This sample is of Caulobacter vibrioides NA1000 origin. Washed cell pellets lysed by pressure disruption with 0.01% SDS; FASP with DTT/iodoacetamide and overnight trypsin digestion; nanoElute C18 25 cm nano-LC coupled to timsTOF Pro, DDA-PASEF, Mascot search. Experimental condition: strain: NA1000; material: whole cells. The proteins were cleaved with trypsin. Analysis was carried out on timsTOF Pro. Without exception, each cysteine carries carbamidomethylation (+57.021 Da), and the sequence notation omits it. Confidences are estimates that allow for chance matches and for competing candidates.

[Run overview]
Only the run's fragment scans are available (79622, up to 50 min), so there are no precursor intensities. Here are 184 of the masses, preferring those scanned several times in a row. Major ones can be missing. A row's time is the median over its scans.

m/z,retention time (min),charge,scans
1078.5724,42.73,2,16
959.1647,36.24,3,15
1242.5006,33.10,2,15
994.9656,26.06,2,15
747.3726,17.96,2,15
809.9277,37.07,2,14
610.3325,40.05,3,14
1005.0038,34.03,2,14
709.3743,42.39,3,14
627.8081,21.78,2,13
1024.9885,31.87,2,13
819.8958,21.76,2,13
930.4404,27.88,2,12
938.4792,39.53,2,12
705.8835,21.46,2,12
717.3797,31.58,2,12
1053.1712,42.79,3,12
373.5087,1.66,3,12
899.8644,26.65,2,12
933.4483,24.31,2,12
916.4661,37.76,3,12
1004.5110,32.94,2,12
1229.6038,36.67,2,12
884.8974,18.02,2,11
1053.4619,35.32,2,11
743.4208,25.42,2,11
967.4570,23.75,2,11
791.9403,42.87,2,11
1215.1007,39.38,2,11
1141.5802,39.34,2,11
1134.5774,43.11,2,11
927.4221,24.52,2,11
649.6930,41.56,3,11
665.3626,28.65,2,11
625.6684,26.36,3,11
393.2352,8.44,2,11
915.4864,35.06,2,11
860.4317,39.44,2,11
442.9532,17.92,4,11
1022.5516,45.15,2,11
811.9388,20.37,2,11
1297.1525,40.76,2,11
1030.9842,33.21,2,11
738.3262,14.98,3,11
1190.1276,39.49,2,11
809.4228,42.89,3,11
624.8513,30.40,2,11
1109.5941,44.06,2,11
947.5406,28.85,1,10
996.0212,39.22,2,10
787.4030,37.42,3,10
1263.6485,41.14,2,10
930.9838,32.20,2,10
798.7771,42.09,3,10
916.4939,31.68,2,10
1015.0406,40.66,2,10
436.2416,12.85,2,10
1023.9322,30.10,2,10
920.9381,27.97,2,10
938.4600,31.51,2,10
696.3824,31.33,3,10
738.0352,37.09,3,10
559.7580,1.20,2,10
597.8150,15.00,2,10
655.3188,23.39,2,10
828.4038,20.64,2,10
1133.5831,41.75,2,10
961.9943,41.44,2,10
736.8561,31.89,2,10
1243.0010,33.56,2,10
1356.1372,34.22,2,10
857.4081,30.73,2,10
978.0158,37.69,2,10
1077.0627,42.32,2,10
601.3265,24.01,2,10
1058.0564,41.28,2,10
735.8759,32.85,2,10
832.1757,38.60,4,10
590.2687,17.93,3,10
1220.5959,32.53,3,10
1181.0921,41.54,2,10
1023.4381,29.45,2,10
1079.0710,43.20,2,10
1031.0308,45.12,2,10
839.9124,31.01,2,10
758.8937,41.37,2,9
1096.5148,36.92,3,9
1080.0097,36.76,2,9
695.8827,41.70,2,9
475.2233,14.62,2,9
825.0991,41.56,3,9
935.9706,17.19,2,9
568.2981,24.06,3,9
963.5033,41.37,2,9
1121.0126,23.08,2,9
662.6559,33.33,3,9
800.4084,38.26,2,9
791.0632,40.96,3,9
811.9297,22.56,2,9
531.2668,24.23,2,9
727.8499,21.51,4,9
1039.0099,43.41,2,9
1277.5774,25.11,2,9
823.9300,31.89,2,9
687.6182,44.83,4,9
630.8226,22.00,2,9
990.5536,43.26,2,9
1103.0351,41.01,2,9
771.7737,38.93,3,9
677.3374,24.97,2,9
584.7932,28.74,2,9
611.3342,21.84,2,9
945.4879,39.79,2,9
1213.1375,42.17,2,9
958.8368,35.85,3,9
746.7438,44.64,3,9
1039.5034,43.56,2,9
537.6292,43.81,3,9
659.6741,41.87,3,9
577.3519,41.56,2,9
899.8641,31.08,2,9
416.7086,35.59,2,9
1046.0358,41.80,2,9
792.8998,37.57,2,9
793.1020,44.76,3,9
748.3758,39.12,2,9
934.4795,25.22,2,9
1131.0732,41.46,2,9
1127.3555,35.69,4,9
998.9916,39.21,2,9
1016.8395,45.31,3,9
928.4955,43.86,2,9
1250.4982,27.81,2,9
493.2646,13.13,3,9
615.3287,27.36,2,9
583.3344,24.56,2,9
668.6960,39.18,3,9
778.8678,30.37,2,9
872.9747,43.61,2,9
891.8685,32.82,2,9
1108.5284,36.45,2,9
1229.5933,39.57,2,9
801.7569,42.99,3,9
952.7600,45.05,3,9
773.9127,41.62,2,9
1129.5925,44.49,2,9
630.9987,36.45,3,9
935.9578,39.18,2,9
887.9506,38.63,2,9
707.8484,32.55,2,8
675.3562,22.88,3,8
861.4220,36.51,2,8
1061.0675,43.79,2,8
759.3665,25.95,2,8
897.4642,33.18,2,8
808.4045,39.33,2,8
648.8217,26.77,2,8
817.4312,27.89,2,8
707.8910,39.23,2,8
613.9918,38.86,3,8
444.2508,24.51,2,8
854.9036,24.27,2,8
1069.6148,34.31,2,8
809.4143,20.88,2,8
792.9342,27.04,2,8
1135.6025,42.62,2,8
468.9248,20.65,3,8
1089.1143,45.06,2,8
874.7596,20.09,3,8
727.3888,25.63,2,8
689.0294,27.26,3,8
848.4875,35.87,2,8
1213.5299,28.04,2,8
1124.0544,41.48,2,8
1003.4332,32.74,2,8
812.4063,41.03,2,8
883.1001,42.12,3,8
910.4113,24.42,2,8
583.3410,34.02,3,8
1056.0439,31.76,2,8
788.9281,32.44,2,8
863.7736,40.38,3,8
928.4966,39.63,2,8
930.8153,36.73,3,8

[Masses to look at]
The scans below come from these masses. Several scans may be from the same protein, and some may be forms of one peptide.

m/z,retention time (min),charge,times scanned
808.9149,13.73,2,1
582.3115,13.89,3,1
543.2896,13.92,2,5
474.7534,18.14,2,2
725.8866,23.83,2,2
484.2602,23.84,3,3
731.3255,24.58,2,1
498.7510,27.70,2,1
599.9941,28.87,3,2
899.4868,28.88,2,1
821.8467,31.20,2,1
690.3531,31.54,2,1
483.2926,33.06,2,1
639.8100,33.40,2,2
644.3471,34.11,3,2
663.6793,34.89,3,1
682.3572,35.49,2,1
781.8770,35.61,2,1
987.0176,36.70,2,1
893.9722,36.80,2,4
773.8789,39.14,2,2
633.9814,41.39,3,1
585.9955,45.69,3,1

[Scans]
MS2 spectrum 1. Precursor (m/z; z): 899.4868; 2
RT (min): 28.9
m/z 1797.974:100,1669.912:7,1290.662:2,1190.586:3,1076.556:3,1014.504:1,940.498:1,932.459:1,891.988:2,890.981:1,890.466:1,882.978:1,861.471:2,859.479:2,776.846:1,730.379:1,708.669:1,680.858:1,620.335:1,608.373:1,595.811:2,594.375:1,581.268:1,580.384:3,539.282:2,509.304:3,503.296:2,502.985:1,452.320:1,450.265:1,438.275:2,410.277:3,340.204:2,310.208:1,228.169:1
Sequence: GAPLVAVNHLEGHAVSAR
Confidence: 0.90
From: tRNA N6-adenosine threonylcarbamoyltransferase (tsaD, Q9ABZ9)
Ion assignments: a5 410.277, b5 438.275, y5 503.296, b6 509.304, a7 580.384, y11²⁺ 595.811, b7 608.373, y13²⁺ 680.858, y14²⁺ 730.379, b9 859.479, parent-NH3²⁺ 890.981, y10 1076.556, y11 1190.586, y16 1669.912, parent 1797.974

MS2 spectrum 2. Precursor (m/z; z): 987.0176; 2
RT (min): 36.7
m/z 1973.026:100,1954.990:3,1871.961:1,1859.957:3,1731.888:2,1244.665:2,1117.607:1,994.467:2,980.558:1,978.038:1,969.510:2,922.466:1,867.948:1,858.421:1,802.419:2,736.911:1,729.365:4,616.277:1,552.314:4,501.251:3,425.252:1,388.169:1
Sequence: IQGAMLDQHSLQVTYLR
Confidence: 0.90
From: Polyferredoxin protein fixG (fixG, A0A0H3C861)
Ion assignments: b5 501.251, y4 552.314, b7 729.365, y12²⁺ 736.911, y13²⁺ 802.419, b9 994.467, y10 1244.665, y15 1731.888, y16 1859.957, parent 1973.026

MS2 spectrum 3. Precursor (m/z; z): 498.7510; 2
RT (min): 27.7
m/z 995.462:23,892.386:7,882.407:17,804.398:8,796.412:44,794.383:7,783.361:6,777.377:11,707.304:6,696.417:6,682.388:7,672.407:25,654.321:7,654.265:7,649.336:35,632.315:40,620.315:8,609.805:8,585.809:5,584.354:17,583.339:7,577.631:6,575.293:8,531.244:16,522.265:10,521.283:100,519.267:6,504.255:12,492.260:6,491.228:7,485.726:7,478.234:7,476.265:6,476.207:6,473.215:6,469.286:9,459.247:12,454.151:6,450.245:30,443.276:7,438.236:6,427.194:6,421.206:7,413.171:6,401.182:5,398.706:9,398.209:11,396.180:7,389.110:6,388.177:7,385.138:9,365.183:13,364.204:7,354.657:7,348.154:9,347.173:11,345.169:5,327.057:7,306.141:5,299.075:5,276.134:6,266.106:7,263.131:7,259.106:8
Sequence: AEFQAAGFR
Confidence: 0.98
From: Metalloprotease MmpA (mmpA, Q9A710)
Ion assignments: int. AGF 276.134, b3 348.154, y7²⁺ 398.706, y4 450.245, b4 476.207, y5-NH3 504.255, y5 521.283, y6-NH3 632.315, y6 649.336, y7 796.412

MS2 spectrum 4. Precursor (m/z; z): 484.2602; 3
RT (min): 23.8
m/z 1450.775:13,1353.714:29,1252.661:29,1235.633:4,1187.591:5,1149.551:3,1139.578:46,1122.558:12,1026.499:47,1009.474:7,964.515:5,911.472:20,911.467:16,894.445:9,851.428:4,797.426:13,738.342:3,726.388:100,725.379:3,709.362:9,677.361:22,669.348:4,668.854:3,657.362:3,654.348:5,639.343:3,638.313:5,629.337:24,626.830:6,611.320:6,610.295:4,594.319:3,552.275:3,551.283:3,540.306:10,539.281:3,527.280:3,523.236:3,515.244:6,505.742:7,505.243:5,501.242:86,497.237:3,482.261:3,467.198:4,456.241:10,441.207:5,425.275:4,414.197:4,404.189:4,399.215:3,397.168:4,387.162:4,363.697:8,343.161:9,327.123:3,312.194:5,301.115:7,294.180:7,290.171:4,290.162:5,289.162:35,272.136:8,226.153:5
Sequence: PTLIDNAPKPDNR
Confidence: 0.99
From: Polyferredoxin protein fixG (fixG, A0A0H3C861)
Ion assignments: int. PK 226.153, y2-NH3 272.136, y2 289.162, b3-H2O 294.180, int. DNA 301.115, b3 312.194, int. IDN 343.161, y6²⁺ 363.697, y3-NH3 387.162, y7²⁺ 399.215, y3 404.189, int. IDNA 414.197, b4 425.275, y8²⁺ 456.241, y4 501.242, y9-NH3²⁺ 505.243, b5 540.306, int. PKPDN 552.275, y5-H2O 611.320, y11²⁺ 626.830, y5 629.337, b6 654.348, y12-NH3²⁺ 668.854, y12²⁺ 677.361, y6-NH3 709.362, b7 725.379, y6 726.388, y7 797.426, y8-NH3 894.445, y8 911.467, y9-NH3 1009.474, y9 1026.499, y10-NH3 1122.558, y10 1139.578, y11-NH3 1235.633, y11 1252.661, y12 1353.714

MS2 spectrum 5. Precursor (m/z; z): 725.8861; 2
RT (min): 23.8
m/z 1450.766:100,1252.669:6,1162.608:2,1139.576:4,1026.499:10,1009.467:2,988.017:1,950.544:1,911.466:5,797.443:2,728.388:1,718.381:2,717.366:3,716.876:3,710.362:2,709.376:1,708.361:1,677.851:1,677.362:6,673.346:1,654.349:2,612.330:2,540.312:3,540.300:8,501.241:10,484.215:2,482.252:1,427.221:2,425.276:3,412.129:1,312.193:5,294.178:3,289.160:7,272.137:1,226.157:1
The same neutral mass as scan 4, in a different charge state and at about the same time. Recurring here: that scan's b6, y2, y4, y8, y9, y10, y11 and y12²⁺.
Sequence: PTLIDNAPKPDNR
Confidence: 0.99
From: Polyferredoxin protein fixG (fixG, A0A0H3C861)
Ion assignments: int. PK 226.157, y2-NH3 272.137, y2 289.160, b3-H2O 294.178, b3 312.193, b4 425.276, y4-NH3 484.215, y4 501.241, b5 540.300, b6 654.349, y12²⁺ 677.362, b7-NH3 708.361, y6-NH3 709.376, parent-H2O²⁺ 716.876, parent-NH3²⁺ 717.366, y8 911.466, b9 950.544, y9-NH3 1009.467, y9 1026.499, y10 1139.576, b11 1162.608, y11 1252.669, parent 1450.766

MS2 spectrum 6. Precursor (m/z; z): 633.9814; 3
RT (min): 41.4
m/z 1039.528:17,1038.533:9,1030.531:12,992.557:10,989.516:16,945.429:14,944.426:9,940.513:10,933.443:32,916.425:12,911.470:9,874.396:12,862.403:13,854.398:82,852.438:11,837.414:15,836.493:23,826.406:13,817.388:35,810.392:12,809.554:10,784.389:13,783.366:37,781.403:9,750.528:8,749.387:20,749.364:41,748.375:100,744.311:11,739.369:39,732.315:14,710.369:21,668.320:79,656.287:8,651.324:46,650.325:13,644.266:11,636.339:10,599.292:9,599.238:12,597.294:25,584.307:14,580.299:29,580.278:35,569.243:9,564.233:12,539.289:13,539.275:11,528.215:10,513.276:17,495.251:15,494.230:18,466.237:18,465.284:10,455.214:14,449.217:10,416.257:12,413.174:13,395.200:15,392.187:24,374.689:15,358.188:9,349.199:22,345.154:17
Sequence: WPLDEAAALANPANAYGR
Confidence: 0.99
From: tRNA N6-adenosine threonylcarbamoyltransferase (tsaD, Q9ABZ9)
Ion assignments: y7²⁺ 374.689, y3 395.200, y4-NH3 449.217, y4 466.237, b4-H2O 494.230, y5 580.278, y6 651.324, y7 748.375, b7 783.366, a8 826.406, b8 854.398, y8 862.403, y9-NH3 916.425, y9 933.443, b10 1038.533

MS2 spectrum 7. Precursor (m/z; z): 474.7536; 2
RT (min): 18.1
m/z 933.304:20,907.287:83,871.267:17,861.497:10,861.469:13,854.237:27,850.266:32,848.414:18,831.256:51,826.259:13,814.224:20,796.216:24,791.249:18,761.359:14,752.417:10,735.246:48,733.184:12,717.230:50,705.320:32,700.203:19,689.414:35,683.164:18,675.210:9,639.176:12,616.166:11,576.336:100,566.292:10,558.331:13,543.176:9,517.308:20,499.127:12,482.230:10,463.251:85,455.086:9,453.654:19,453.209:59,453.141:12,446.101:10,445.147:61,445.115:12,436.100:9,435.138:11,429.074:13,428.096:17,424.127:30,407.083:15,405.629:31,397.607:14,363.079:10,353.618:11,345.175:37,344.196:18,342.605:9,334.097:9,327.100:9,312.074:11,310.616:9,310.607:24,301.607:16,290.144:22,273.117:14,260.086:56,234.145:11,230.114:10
Sequence: SGDIITQSK
Confidence: 0.99
From: Polyferredoxin protein fixG (fixG, A0A0H3C861)
Ion assignments: y2 234.145, b3 260.086, y3-H2O 344.196, y3-NH3 345.175, y4 463.251, y5-H2O 558.331, y5 576.336, y6 689.414, y8 861.469

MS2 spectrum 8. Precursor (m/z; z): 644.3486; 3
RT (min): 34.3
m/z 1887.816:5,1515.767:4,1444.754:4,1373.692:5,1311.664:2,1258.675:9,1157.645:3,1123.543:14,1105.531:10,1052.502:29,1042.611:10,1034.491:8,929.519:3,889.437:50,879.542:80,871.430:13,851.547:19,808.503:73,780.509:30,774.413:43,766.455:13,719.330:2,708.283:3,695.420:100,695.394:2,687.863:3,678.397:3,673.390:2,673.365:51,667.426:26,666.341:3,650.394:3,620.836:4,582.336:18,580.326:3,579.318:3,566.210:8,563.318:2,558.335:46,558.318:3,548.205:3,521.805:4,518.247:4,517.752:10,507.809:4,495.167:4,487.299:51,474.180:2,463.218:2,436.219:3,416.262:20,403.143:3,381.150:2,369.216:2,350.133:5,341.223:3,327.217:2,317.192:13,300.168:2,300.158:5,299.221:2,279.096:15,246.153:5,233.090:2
Sequence: LGRPTGLIAYDTDAAVAAR
Confidence: 0.99
From: Polyferredoxin protein fixG (fixG, A0A0H3C861)
Ion assignments: y2 246.153, int. YD 279.096, a3 299.221, y3-NH3 300.168, y3 317.192, b3 327.217, int. AYD 350.133, int. PTGL 369.216, int. DTDA 403.143, y4 416.262, y9-H2O²⁺ 436.219, int. IAYD 463.218, y5 487.299, y10-H2O²⁺ 517.752, y10-NH3²⁺ 518.247, b10²⁺ 521.805, y6 558.335, b11²⁺ 579.318, b6 582.336, b12-H2O²⁺ 620.836, y13-H2O²⁺ 666.341, a7 667.426, y7 673.365, b7-NH3 678.397, b7 695.420, y8 774.413, a8 780.509, b8 808.503, a9 851.547, y9-H2O 871.430, b9 879.542, y9 889.437, y10-H2O 1034.491, b10 1042.611, y10 1052.502, y11-H2O 1105.531, y11 1123.543, b11 1157.645, b12 1258.675, b13 1373.692, b14 1444.754, b15 1515.767

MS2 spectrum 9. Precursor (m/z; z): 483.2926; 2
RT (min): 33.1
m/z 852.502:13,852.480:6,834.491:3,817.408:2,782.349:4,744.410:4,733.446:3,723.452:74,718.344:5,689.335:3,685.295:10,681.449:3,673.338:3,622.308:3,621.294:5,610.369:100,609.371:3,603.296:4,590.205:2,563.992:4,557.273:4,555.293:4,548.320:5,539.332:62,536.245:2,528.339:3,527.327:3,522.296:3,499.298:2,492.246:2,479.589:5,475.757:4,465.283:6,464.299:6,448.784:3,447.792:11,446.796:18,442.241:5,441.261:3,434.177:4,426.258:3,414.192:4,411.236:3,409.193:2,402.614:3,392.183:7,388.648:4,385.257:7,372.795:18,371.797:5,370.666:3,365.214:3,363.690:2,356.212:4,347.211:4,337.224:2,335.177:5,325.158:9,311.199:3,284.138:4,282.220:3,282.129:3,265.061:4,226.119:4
Sequence: IEIAGPPIR
Confidence: 0.99
From: histidine kinase (CCNA_03272, A0A0H3CB79)
Ion assignments: int. AGP 226.119, y3 385.257, y4-H2O 464.299, y4-NH3 465.283, y5 539.332, y6 610.369, y7 723.452, y8-H2O 834.491, y8 852.502

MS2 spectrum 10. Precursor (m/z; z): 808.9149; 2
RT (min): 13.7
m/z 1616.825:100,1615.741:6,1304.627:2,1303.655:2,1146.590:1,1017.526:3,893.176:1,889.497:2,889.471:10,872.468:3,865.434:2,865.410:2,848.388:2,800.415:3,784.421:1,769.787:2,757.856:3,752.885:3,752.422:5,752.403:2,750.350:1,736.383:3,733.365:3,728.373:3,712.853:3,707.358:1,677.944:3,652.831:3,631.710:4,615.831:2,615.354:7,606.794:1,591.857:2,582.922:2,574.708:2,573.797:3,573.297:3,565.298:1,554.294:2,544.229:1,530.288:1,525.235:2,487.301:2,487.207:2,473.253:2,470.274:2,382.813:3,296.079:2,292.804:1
Sequence: LAESAQQHHQAQLR
Confidence: 0.99
From: histidine kinase (CCNA_03272, A0A0H3CB79)
Ion assignments: y4-NH3 470.274, y4 487.301, y9²⁺ 573.297, y9²⁺ M+1 573.797, y5 615.354, b13-H2O²⁺ 712.853, b8-NH3 848.388, b8 865.410, y7 889.471, y8 1017.526, y11 1303.655, parent 1616.825

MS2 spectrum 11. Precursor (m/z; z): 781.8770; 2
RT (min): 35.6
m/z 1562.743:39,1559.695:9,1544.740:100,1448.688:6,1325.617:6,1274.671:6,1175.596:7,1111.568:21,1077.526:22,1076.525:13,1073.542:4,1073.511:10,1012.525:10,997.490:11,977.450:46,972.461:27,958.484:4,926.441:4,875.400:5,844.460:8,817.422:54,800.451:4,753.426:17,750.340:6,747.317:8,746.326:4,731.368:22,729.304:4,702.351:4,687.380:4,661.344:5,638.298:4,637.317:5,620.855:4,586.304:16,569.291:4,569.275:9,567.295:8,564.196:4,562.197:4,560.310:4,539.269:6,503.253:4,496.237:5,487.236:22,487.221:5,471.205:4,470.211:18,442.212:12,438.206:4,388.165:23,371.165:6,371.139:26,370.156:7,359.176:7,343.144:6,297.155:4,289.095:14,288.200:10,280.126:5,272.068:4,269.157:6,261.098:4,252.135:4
Sequence: QCVVVCPM[Oxidation]GIDIR
Confidence: 0.99
From: Polyferredoxin protein fixG (fixG, A0A0H3C861)
Ion assignments: a2 261.098, b2-NH3 272.068, y2 288.200, b2 289.095, int. CVV 359.176, b3-H2O 370.156, b3-NH3 371.139, b3 388.165, b4-NH3 470.211, b4 487.236, b5-NH3 569.275, b5 586.304, y6-H2O 702.351, b6-NH3 729.304, b6 746.326, y7-CH4SO 753.426, y7 817.422, y8 977.450, y9-CH4SO 1012.525, y9 1076.525, y10 1175.596, y11 1274.671, parent 1562.743

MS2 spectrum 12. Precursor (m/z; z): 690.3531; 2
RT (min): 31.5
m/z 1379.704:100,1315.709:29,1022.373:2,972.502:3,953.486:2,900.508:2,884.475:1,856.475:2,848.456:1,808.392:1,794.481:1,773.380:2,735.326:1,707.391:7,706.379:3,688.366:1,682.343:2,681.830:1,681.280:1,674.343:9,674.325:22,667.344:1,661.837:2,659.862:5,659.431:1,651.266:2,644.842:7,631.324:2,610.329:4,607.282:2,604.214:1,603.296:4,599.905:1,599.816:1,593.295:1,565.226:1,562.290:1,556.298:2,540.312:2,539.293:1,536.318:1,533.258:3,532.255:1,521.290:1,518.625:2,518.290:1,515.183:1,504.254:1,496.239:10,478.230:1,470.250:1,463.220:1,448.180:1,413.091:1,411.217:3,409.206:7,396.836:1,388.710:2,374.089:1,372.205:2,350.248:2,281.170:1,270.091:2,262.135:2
Sequence: M[Oxidation]RLDAAPLSFDK
Confidence: 0.99
From: Polyferredoxin protein fixG (fixG, A0A0H3C861)
Ion assignments: y2 262.135, y3 409.206, int. LSFD 463.220, y4-H2O 478.230, y4 496.239, b4 532.255, b5-CH4SO 539.293, b5 603.296, b6-CH4SO 610.329, b6 674.325, parent-NH3²⁺ 681.830, y6-H2O 688.366, y6 706.379, y8 848.456, a8 856.475, b8 884.475, b9-H2O 953.486, parent 1379.704

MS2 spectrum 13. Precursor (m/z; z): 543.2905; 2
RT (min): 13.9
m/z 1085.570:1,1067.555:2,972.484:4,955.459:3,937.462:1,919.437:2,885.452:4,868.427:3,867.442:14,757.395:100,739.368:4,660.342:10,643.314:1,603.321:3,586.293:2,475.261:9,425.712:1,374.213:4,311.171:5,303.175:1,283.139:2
Sequence: LSQPGQTAQR
Confidence: 0.99
From: Polyferredoxin protein fixG (fixG, A0A0H3C861)
Ion assignments: int. QPG 283.139, y2 303.175, b3-H2O 311.171, y3 374.213, y4 475.261, y5-NH3 586.293, y5 603.321, y6-NH3 643.314, y6 660.342, y7 757.395, y8-H2O 867.442, y8-NH3 868.427, y8 885.452, y9-NH3 955.459, y9 972.484, parent 1085.570

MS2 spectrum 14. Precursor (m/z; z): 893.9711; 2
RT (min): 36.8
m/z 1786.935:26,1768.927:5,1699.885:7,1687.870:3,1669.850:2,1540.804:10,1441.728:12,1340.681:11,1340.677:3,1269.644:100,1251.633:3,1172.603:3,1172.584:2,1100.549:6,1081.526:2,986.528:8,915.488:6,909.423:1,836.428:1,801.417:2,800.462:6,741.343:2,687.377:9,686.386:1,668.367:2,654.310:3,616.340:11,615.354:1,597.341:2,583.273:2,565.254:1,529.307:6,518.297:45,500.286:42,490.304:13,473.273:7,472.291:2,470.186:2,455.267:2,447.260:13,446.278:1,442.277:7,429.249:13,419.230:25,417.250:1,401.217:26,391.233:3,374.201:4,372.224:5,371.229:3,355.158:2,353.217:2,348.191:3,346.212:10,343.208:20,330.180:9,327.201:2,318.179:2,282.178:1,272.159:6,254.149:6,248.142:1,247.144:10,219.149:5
Sequence: VFVTAPADADLASSVPAR
Confidence: 0.99
From: Polyferredoxin protein fixG (fixG, A0A0H3C861)
Ion assignments: a2 219.149, b2 247.144, int. VTA-H2O 254.149, int. VTA 272.159, int. FVT-H2O 330.180, y3 343.208, b3 346.212, int. FVT 348.191, int. APAD 355.158, int. FVTA 419.230, b4-H2O 429.249, y4 442.277, b4 447.260, int. PADAD 470.186, a5 490.304, b5-H2O 500.286, b5 518.297, y5 529.307, int. PADADL 583.273, b6-H2O 597.341, b6 615.354, y6 616.340, b7 686.386, y7 687.377, y8 800.462, b8 801.417, y9 915.488, y10 986.528, y12 1172.584, y13-H2O 1251.633, y13 1269.644, y14 1340.681, y15 1441.728, y16 1540.804, y17-H2O 1669.850, y17 1687.870, parent 1786.935

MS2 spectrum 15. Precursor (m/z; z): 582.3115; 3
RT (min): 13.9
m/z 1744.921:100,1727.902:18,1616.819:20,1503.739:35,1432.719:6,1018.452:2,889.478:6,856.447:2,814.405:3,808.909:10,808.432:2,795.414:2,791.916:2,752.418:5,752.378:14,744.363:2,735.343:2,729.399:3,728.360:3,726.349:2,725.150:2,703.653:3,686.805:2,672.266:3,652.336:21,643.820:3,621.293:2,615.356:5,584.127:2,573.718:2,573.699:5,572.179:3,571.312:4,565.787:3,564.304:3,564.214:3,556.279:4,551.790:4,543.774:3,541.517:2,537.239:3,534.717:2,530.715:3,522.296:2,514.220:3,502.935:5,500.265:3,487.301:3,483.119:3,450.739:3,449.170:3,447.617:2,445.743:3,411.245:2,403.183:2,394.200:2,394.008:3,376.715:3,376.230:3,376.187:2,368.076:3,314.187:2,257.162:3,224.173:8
Compared with scan 10, this peptide measures about 128.10 Da heavier. The peaks in common include scan 10's y4, y5 and y7.
Sequence: KLAESAQQHHQAQLR
Confidence: 0.99
From: histidine kinase (CCNA_03272, A0A0H3CB79)
Ion assignments: b2-H2O 224.173, y6²⁺ 376.715, int. QHH 403.183, y4 487.301, b10²⁺ 565.787, y5 615.356, b11-NH3²⁺ 621.293, y11-NH3²⁺ 643.820, y11²⁺ 652.336, y13²⁺ 752.378, y6 752.418, y14²⁺ 808.909, b8 856.447, y7 889.478, y12 1432.719, y13 1503.739, y14 1616.819, parent 1744.921

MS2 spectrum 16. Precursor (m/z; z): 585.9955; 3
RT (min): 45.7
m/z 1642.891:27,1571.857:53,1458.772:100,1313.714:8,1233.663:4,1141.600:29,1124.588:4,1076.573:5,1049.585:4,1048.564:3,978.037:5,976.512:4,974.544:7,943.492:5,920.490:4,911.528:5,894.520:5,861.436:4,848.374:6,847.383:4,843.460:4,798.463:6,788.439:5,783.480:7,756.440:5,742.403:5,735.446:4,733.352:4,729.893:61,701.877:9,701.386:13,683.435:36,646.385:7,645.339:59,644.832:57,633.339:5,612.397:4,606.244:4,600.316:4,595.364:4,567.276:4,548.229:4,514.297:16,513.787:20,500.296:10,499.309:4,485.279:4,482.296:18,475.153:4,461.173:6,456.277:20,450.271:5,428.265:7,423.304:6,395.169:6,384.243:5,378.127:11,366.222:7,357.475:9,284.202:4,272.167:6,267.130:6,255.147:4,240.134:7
Sequence: LALGIFDDLDAIARPR
Confidence: 0.99
From: tRNA N6-adenosine threonylcarbamoyltransferase (tsaD, Q9ABZ9)
Ion assignments: y2-NH3 255.147, y2 272.167, int. FDD 378.127, y3 428.265, y8²⁺ 456.277, y4 499.309, y9²⁺ 513.787, y5-NH3 595.364, y5 612.397, y11²⁺ 644.832, y11²⁺ M+1 645.339, y6 683.435, y12²⁺ 701.386, y13²⁺ 729.893, y7 798.463, y8-NH3 894.520, y8 911.528, y10-NH3 1124.588, y10 1141.600, y13 1458.772, y14 1571.857, y15 1642.891

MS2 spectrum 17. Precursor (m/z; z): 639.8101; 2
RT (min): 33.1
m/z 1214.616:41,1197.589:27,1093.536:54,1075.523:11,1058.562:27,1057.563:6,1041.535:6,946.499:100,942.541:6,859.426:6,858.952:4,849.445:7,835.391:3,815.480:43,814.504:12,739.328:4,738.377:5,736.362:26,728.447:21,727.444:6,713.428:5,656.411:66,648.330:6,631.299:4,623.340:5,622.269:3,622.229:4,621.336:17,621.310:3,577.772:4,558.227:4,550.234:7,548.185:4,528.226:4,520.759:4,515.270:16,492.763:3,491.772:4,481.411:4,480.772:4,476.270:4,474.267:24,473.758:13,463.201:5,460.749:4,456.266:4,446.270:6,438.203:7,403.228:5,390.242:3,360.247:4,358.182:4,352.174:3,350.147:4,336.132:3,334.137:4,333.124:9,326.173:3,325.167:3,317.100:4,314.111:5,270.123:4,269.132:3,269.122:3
Sequence: ANM[Oxidation]PIDFAVER
Confidence: 0.99
From: Metalloprotease MmpA (mmpA, Q9A710)
Ion assignments: int. PID 326.173, b3 333.124, int. M[Oxidation]PI 358.182, y3 403.228, y8²⁺ 473.758, y4 474.267, y5 621.336, parent-NH3²⁺ 631.299, y6 736.362, y7 849.445, y8 946.499, y9-H2O 1075.523, y9 1093.536
Looks chimeric with: AFDQSAPISAIR, charge 2, m/z 638.34; its peaks: b3 334.137, y4 446.270, y6 656.411, y7 727.444, y9 942.541, y10 1057.563

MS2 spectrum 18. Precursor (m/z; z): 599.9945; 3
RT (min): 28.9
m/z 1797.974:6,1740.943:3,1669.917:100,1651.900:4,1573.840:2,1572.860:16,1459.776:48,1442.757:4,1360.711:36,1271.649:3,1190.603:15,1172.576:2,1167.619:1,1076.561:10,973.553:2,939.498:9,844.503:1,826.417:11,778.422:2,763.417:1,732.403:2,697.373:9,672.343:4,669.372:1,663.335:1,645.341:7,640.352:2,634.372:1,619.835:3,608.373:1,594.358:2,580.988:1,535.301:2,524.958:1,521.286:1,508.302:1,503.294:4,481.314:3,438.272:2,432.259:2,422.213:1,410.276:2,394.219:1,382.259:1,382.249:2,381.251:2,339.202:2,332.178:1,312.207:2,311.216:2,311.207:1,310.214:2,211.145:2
Same neutral mass as scan 1, in a different charge state and at about the same time. The peaks in common include that scan's b5, b7, y5, y10, y11 and y16.
Sequence: GAPLVAVNHLEGHAVSAR
Confidence: 0.99
From: tRNA N6-adenosine threonylcarbamoyltransferase (tsaD, Q9ABZ9)
Ion assignments: int. PL 211.145, int. PLV 310.214, a4 311.207, b4 339.202, int. APLV 381.251, a5 410.276, int. AVNH 422.213, y4 432.259, b5 438.272, y5 503.294, y15³⁺ 524.958, y17³⁺ 580.988, int. PLVAVN 594.358, b7 608.373, y6 640.352, y12²⁺ 645.341, y13-NH3²⁺ 672.343, y7 697.373, y15-NH3²⁺ 778.422, y8 826.417, y9 939.498, y10 1076.561, y11 1190.603, y12-H2O 1271.649, y13 1360.711, y14-NH3 1442.757, y14 1459.776, y15 1572.860, y16-H2O 1651.900, y16 1669.917, y17 1740.943, parent 1797.974

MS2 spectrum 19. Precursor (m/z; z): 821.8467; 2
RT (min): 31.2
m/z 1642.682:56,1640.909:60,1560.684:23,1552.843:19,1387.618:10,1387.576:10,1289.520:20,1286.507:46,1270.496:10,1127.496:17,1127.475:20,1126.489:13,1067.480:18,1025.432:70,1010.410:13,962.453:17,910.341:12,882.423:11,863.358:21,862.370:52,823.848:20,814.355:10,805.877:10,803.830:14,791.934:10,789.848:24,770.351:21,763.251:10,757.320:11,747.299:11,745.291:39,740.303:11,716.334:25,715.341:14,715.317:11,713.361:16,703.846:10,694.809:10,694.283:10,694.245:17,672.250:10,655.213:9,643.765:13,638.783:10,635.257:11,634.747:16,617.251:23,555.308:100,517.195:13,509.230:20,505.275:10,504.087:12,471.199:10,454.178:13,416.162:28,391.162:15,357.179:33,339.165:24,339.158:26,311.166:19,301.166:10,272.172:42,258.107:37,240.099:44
Sequence: EQVCTYM[Oxidation]CPWPR
Confidence: 0.99
From: Polyferredoxin protein fixG (fixG, A0A0H3C861)
Ion assignments: b2-H2O 240.099, b2 258.107, y2 272.172, b3-H2O 339.165, b3 357.179, y4 555.308, y9-H2O²⁺ 634.747, y9-NH3²⁺ 635.257, y9²⁺ 643.765, y5 715.341, y11²⁺ 757.320, parent-CH4SO²⁺ 789.848, y6 862.370, b7-H2O 910.341, y7 1025.432, y8 1126.489, y8 M+1 1127.496, y9 1286.507, parent 1642.682

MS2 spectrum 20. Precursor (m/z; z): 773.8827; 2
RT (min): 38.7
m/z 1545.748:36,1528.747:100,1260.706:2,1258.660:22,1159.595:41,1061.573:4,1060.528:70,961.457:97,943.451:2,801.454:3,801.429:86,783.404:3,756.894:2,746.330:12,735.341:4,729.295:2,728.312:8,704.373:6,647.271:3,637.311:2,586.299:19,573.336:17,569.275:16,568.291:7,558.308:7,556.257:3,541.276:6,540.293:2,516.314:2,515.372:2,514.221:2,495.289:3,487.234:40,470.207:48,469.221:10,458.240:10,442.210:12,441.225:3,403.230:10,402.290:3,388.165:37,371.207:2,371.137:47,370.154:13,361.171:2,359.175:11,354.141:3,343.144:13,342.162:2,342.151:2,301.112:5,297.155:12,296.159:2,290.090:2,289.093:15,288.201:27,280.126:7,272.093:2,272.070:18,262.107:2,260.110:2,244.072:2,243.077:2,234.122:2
Against scan 11, the neutral mass is about 15.99 Da lighter. Shared peaks include scan 11's b2, b3, b4, b5, b6 and y2. Moved by the same mass: that scan's y7 to 801.429, y8 to 961.457, y9 to 1060.528, y10 to 1159.595, y11 to 1258.660.
Sequence: QCVVVCPMGIDIR
Confidence: 0.99
From: Polyferredoxin protein fixG (fixG, A0A0H3C861)
Ion assignments: b2-NH3 272.070, y2 288.201, b2 289.093, int. CVV 359.175, b3-H2O 370.154, b3-NH3 371.137, b3 388.165, y3 403.230, int. CVVV 458.240, b4-H2O 469.221, b4-NH3 470.207, b4 487.234, y4 516.314, a5 558.308, b5-H2O 568.291, b5-NH3 569.275, y5 573.336, b5 586.299, y6 704.373, b6-H2O 728.312, b6 746.330, y7 801.429, y8-H2O 943.451, y8 961.457, y9 1060.528, y10 1159.595, y11 1258.660

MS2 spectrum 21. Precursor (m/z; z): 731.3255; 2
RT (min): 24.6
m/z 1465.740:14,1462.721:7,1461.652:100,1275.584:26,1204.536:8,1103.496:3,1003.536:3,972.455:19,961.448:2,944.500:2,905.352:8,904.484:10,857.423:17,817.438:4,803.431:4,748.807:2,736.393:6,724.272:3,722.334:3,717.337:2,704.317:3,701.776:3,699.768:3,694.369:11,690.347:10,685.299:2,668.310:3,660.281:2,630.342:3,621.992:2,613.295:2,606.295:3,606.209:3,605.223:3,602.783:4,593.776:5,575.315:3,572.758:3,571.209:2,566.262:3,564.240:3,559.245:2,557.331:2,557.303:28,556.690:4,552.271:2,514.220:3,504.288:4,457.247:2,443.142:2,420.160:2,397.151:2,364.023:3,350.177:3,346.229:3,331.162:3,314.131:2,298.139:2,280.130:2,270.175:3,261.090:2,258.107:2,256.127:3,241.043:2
Sequence: GEATMDYHPDGLR
Confidence: 0.99
From: histidine kinase (CCNA_03272, A0A0H3CB79)
Ion assignments: b3 258.107, y5 557.303, y10-H2O²⁺ 593.776, y10²⁺ 602.783, b6 605.223, y6 694.369, parent-H2O²⁺ 722.334, y7 857.423, b8 905.352, y8 972.455, y9 1103.496, y10 1204.536, y11 1275.584, parent 1461.652

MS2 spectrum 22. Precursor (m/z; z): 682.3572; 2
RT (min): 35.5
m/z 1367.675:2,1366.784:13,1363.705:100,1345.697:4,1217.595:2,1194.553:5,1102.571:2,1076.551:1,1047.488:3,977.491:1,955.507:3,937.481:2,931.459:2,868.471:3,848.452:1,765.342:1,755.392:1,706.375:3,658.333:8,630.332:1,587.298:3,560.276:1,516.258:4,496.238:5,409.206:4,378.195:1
Compared with scan 12, this peptide measures about 15.99 Da lighter. Recurring here: scan 12's y3, y4, y6 and y8. Moved by the same mass: scan 12's b4 to 516.258, b5 to 587.298, b6 to 658.333, b8 to 868.471.
Sequence: MRLDAAPLSFDK
Confidence: 0.99
From: Polyferredoxin protein fixG (fixG, A0A0H3C861)
Ion assignments: b7²⁺ 378.195, y3 409.206, y4 496.238, b4 516.258, b5 587.298, b6 658.333, y6 706.375, b7 755.392, y8 848.452, b8 868.471, b9-H2O 937.481, b9 955.507, y10 1076.551, b10 1102.571, b11 1217.595, parent 1363.705

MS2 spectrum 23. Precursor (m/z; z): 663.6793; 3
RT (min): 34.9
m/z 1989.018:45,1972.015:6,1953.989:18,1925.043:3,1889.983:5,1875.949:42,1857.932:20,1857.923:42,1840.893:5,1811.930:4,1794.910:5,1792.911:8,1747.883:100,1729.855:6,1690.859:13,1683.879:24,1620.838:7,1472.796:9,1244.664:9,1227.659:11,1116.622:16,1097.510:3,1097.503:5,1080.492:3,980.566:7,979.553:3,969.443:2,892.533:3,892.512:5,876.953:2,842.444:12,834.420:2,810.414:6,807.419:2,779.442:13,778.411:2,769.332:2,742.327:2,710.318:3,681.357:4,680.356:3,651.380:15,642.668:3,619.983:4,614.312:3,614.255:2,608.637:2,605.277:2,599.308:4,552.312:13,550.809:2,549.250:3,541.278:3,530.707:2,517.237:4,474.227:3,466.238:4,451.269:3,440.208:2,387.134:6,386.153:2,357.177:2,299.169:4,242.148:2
Against scan 2, this peptide measures about 16.00 Da heavier. Recurring here: scan 2's y4 and y10. Moved by the same mass, divided by the ion's charge: that scan's b5 to 517.237, y13²⁺ to 810.414, y15 to 1747.883, y16 to 1875.949.
Sequence: IQGAM[Oxidation]LDQHSLQVTYLR
Confidence: 0.99
From: Polyferredoxin protein fixG (fixG, A0A0H3C861)
Ion assignments: b2 242.148, b3 299.169, int. LDQ 357.177, y3 451.269, int. QHSL 466.238, b5 517.237, b10²⁺ 549.250, y4 552.312, y5 651.380, y11²⁺ 680.356, b7-CH4SO 681.357, y13-CH4SO²⁺ 778.411, y6 779.442, y13²⁺ 810.414, y7 892.533, y8 979.553, b10-NH3 1080.492, b10 1097.503, y9 1116.622, y10-NH3 1227.659, y10 1244.664, y12 1472.796, y15-CH4SO 1683.879, y14 1690.859, y15-H2O 1729.855, y15 1747.883, y16-CH4SO 1811.930, y16-H2O 1857.923, y16 1875.949, parent 1989.018

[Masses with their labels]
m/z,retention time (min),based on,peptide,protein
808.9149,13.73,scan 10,LAESAQQHHQAQLR,histidine kinase (A0A0H3CB79)
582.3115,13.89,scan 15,KLAESAQQHHQAQLR,histidine kinase (A0A0H3CB79)
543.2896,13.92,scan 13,LSQPGQTAQR,fixG
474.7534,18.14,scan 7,SGDIITQSK,fixG
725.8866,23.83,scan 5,PTLIDNAPKPDNR,fixG
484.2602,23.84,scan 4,PTLIDNAPKPDNR,fixG
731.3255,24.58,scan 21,GEATMDYHPDGLR,histidine kinase (A0A0H3CB79)
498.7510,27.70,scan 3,AEFQAAGFR,mmpA
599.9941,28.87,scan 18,GAPLVAVNHLEGHAVSAR,tsaD
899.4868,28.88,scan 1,GAPLVAVNHLEGHAVSAR,tsaD
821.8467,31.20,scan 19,EQVCTYM[Oxidation]CPWPR,fixG
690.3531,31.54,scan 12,M[Oxidation]RLDAAPLSFDK,fixG
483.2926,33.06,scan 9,IEIAGPPIR,histidine kinase (A0A0H3CB79)
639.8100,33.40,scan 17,ANM[Oxidation]PIDFAVER,mmpA
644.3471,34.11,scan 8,LGRPTGLIAYDTDAAVAAR,fixG
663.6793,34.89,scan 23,IQGAM[Oxidation]LDQHSLQVTYLR,fixG
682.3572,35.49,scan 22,MRLDAAPLSFDK,fixG
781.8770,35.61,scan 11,QCVVVCPM[Oxidation]GIDIR,fixG
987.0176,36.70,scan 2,IQGAMLDQHSLQVTYLR,fixG
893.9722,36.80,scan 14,VFVTAPADADLASSVPAR,fixG
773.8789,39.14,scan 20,QCVVVCPMGIDIR,fixG
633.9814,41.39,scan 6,WPLDEAAALANPANAYGR,tsaD
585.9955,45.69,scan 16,LALGIFDDLDAIARPR,tsaD

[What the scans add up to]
- Scans 1, 6, 16 and 18: 3 peptides of tRNA N6-adenosine threonylcarbamoyltransferase (tsaD, Q9ABZ9). These scans cover residues 115-132 and 329-362 of its 367 residues.
- Scans 2, 4, 5, 7, 8, 11, 12, 13, 14, 19, 20, 22 and 23: 9 peptides of Polyferredoxin protein fixG (fixG, A0A0H3C861). These scans cover residues 2-14, 158-169, 234-262, 288-300, 324-342, 431-440, 455-472 and 477-485 of its 496 residues.
- Scans 3 and 17: 2 peptides of Metalloprotease MmpA (mmpA, Q9A710). These scans cover residues 192-202 and 358-366 of its 398 residues.
- Scans 9, 10, 15 and 21: 4 peptides of histidine kinase (CCNA_03272, A0A0H3CB79). These scans cover residues 260-274, 354-362 and 443-455 of its 473 residues.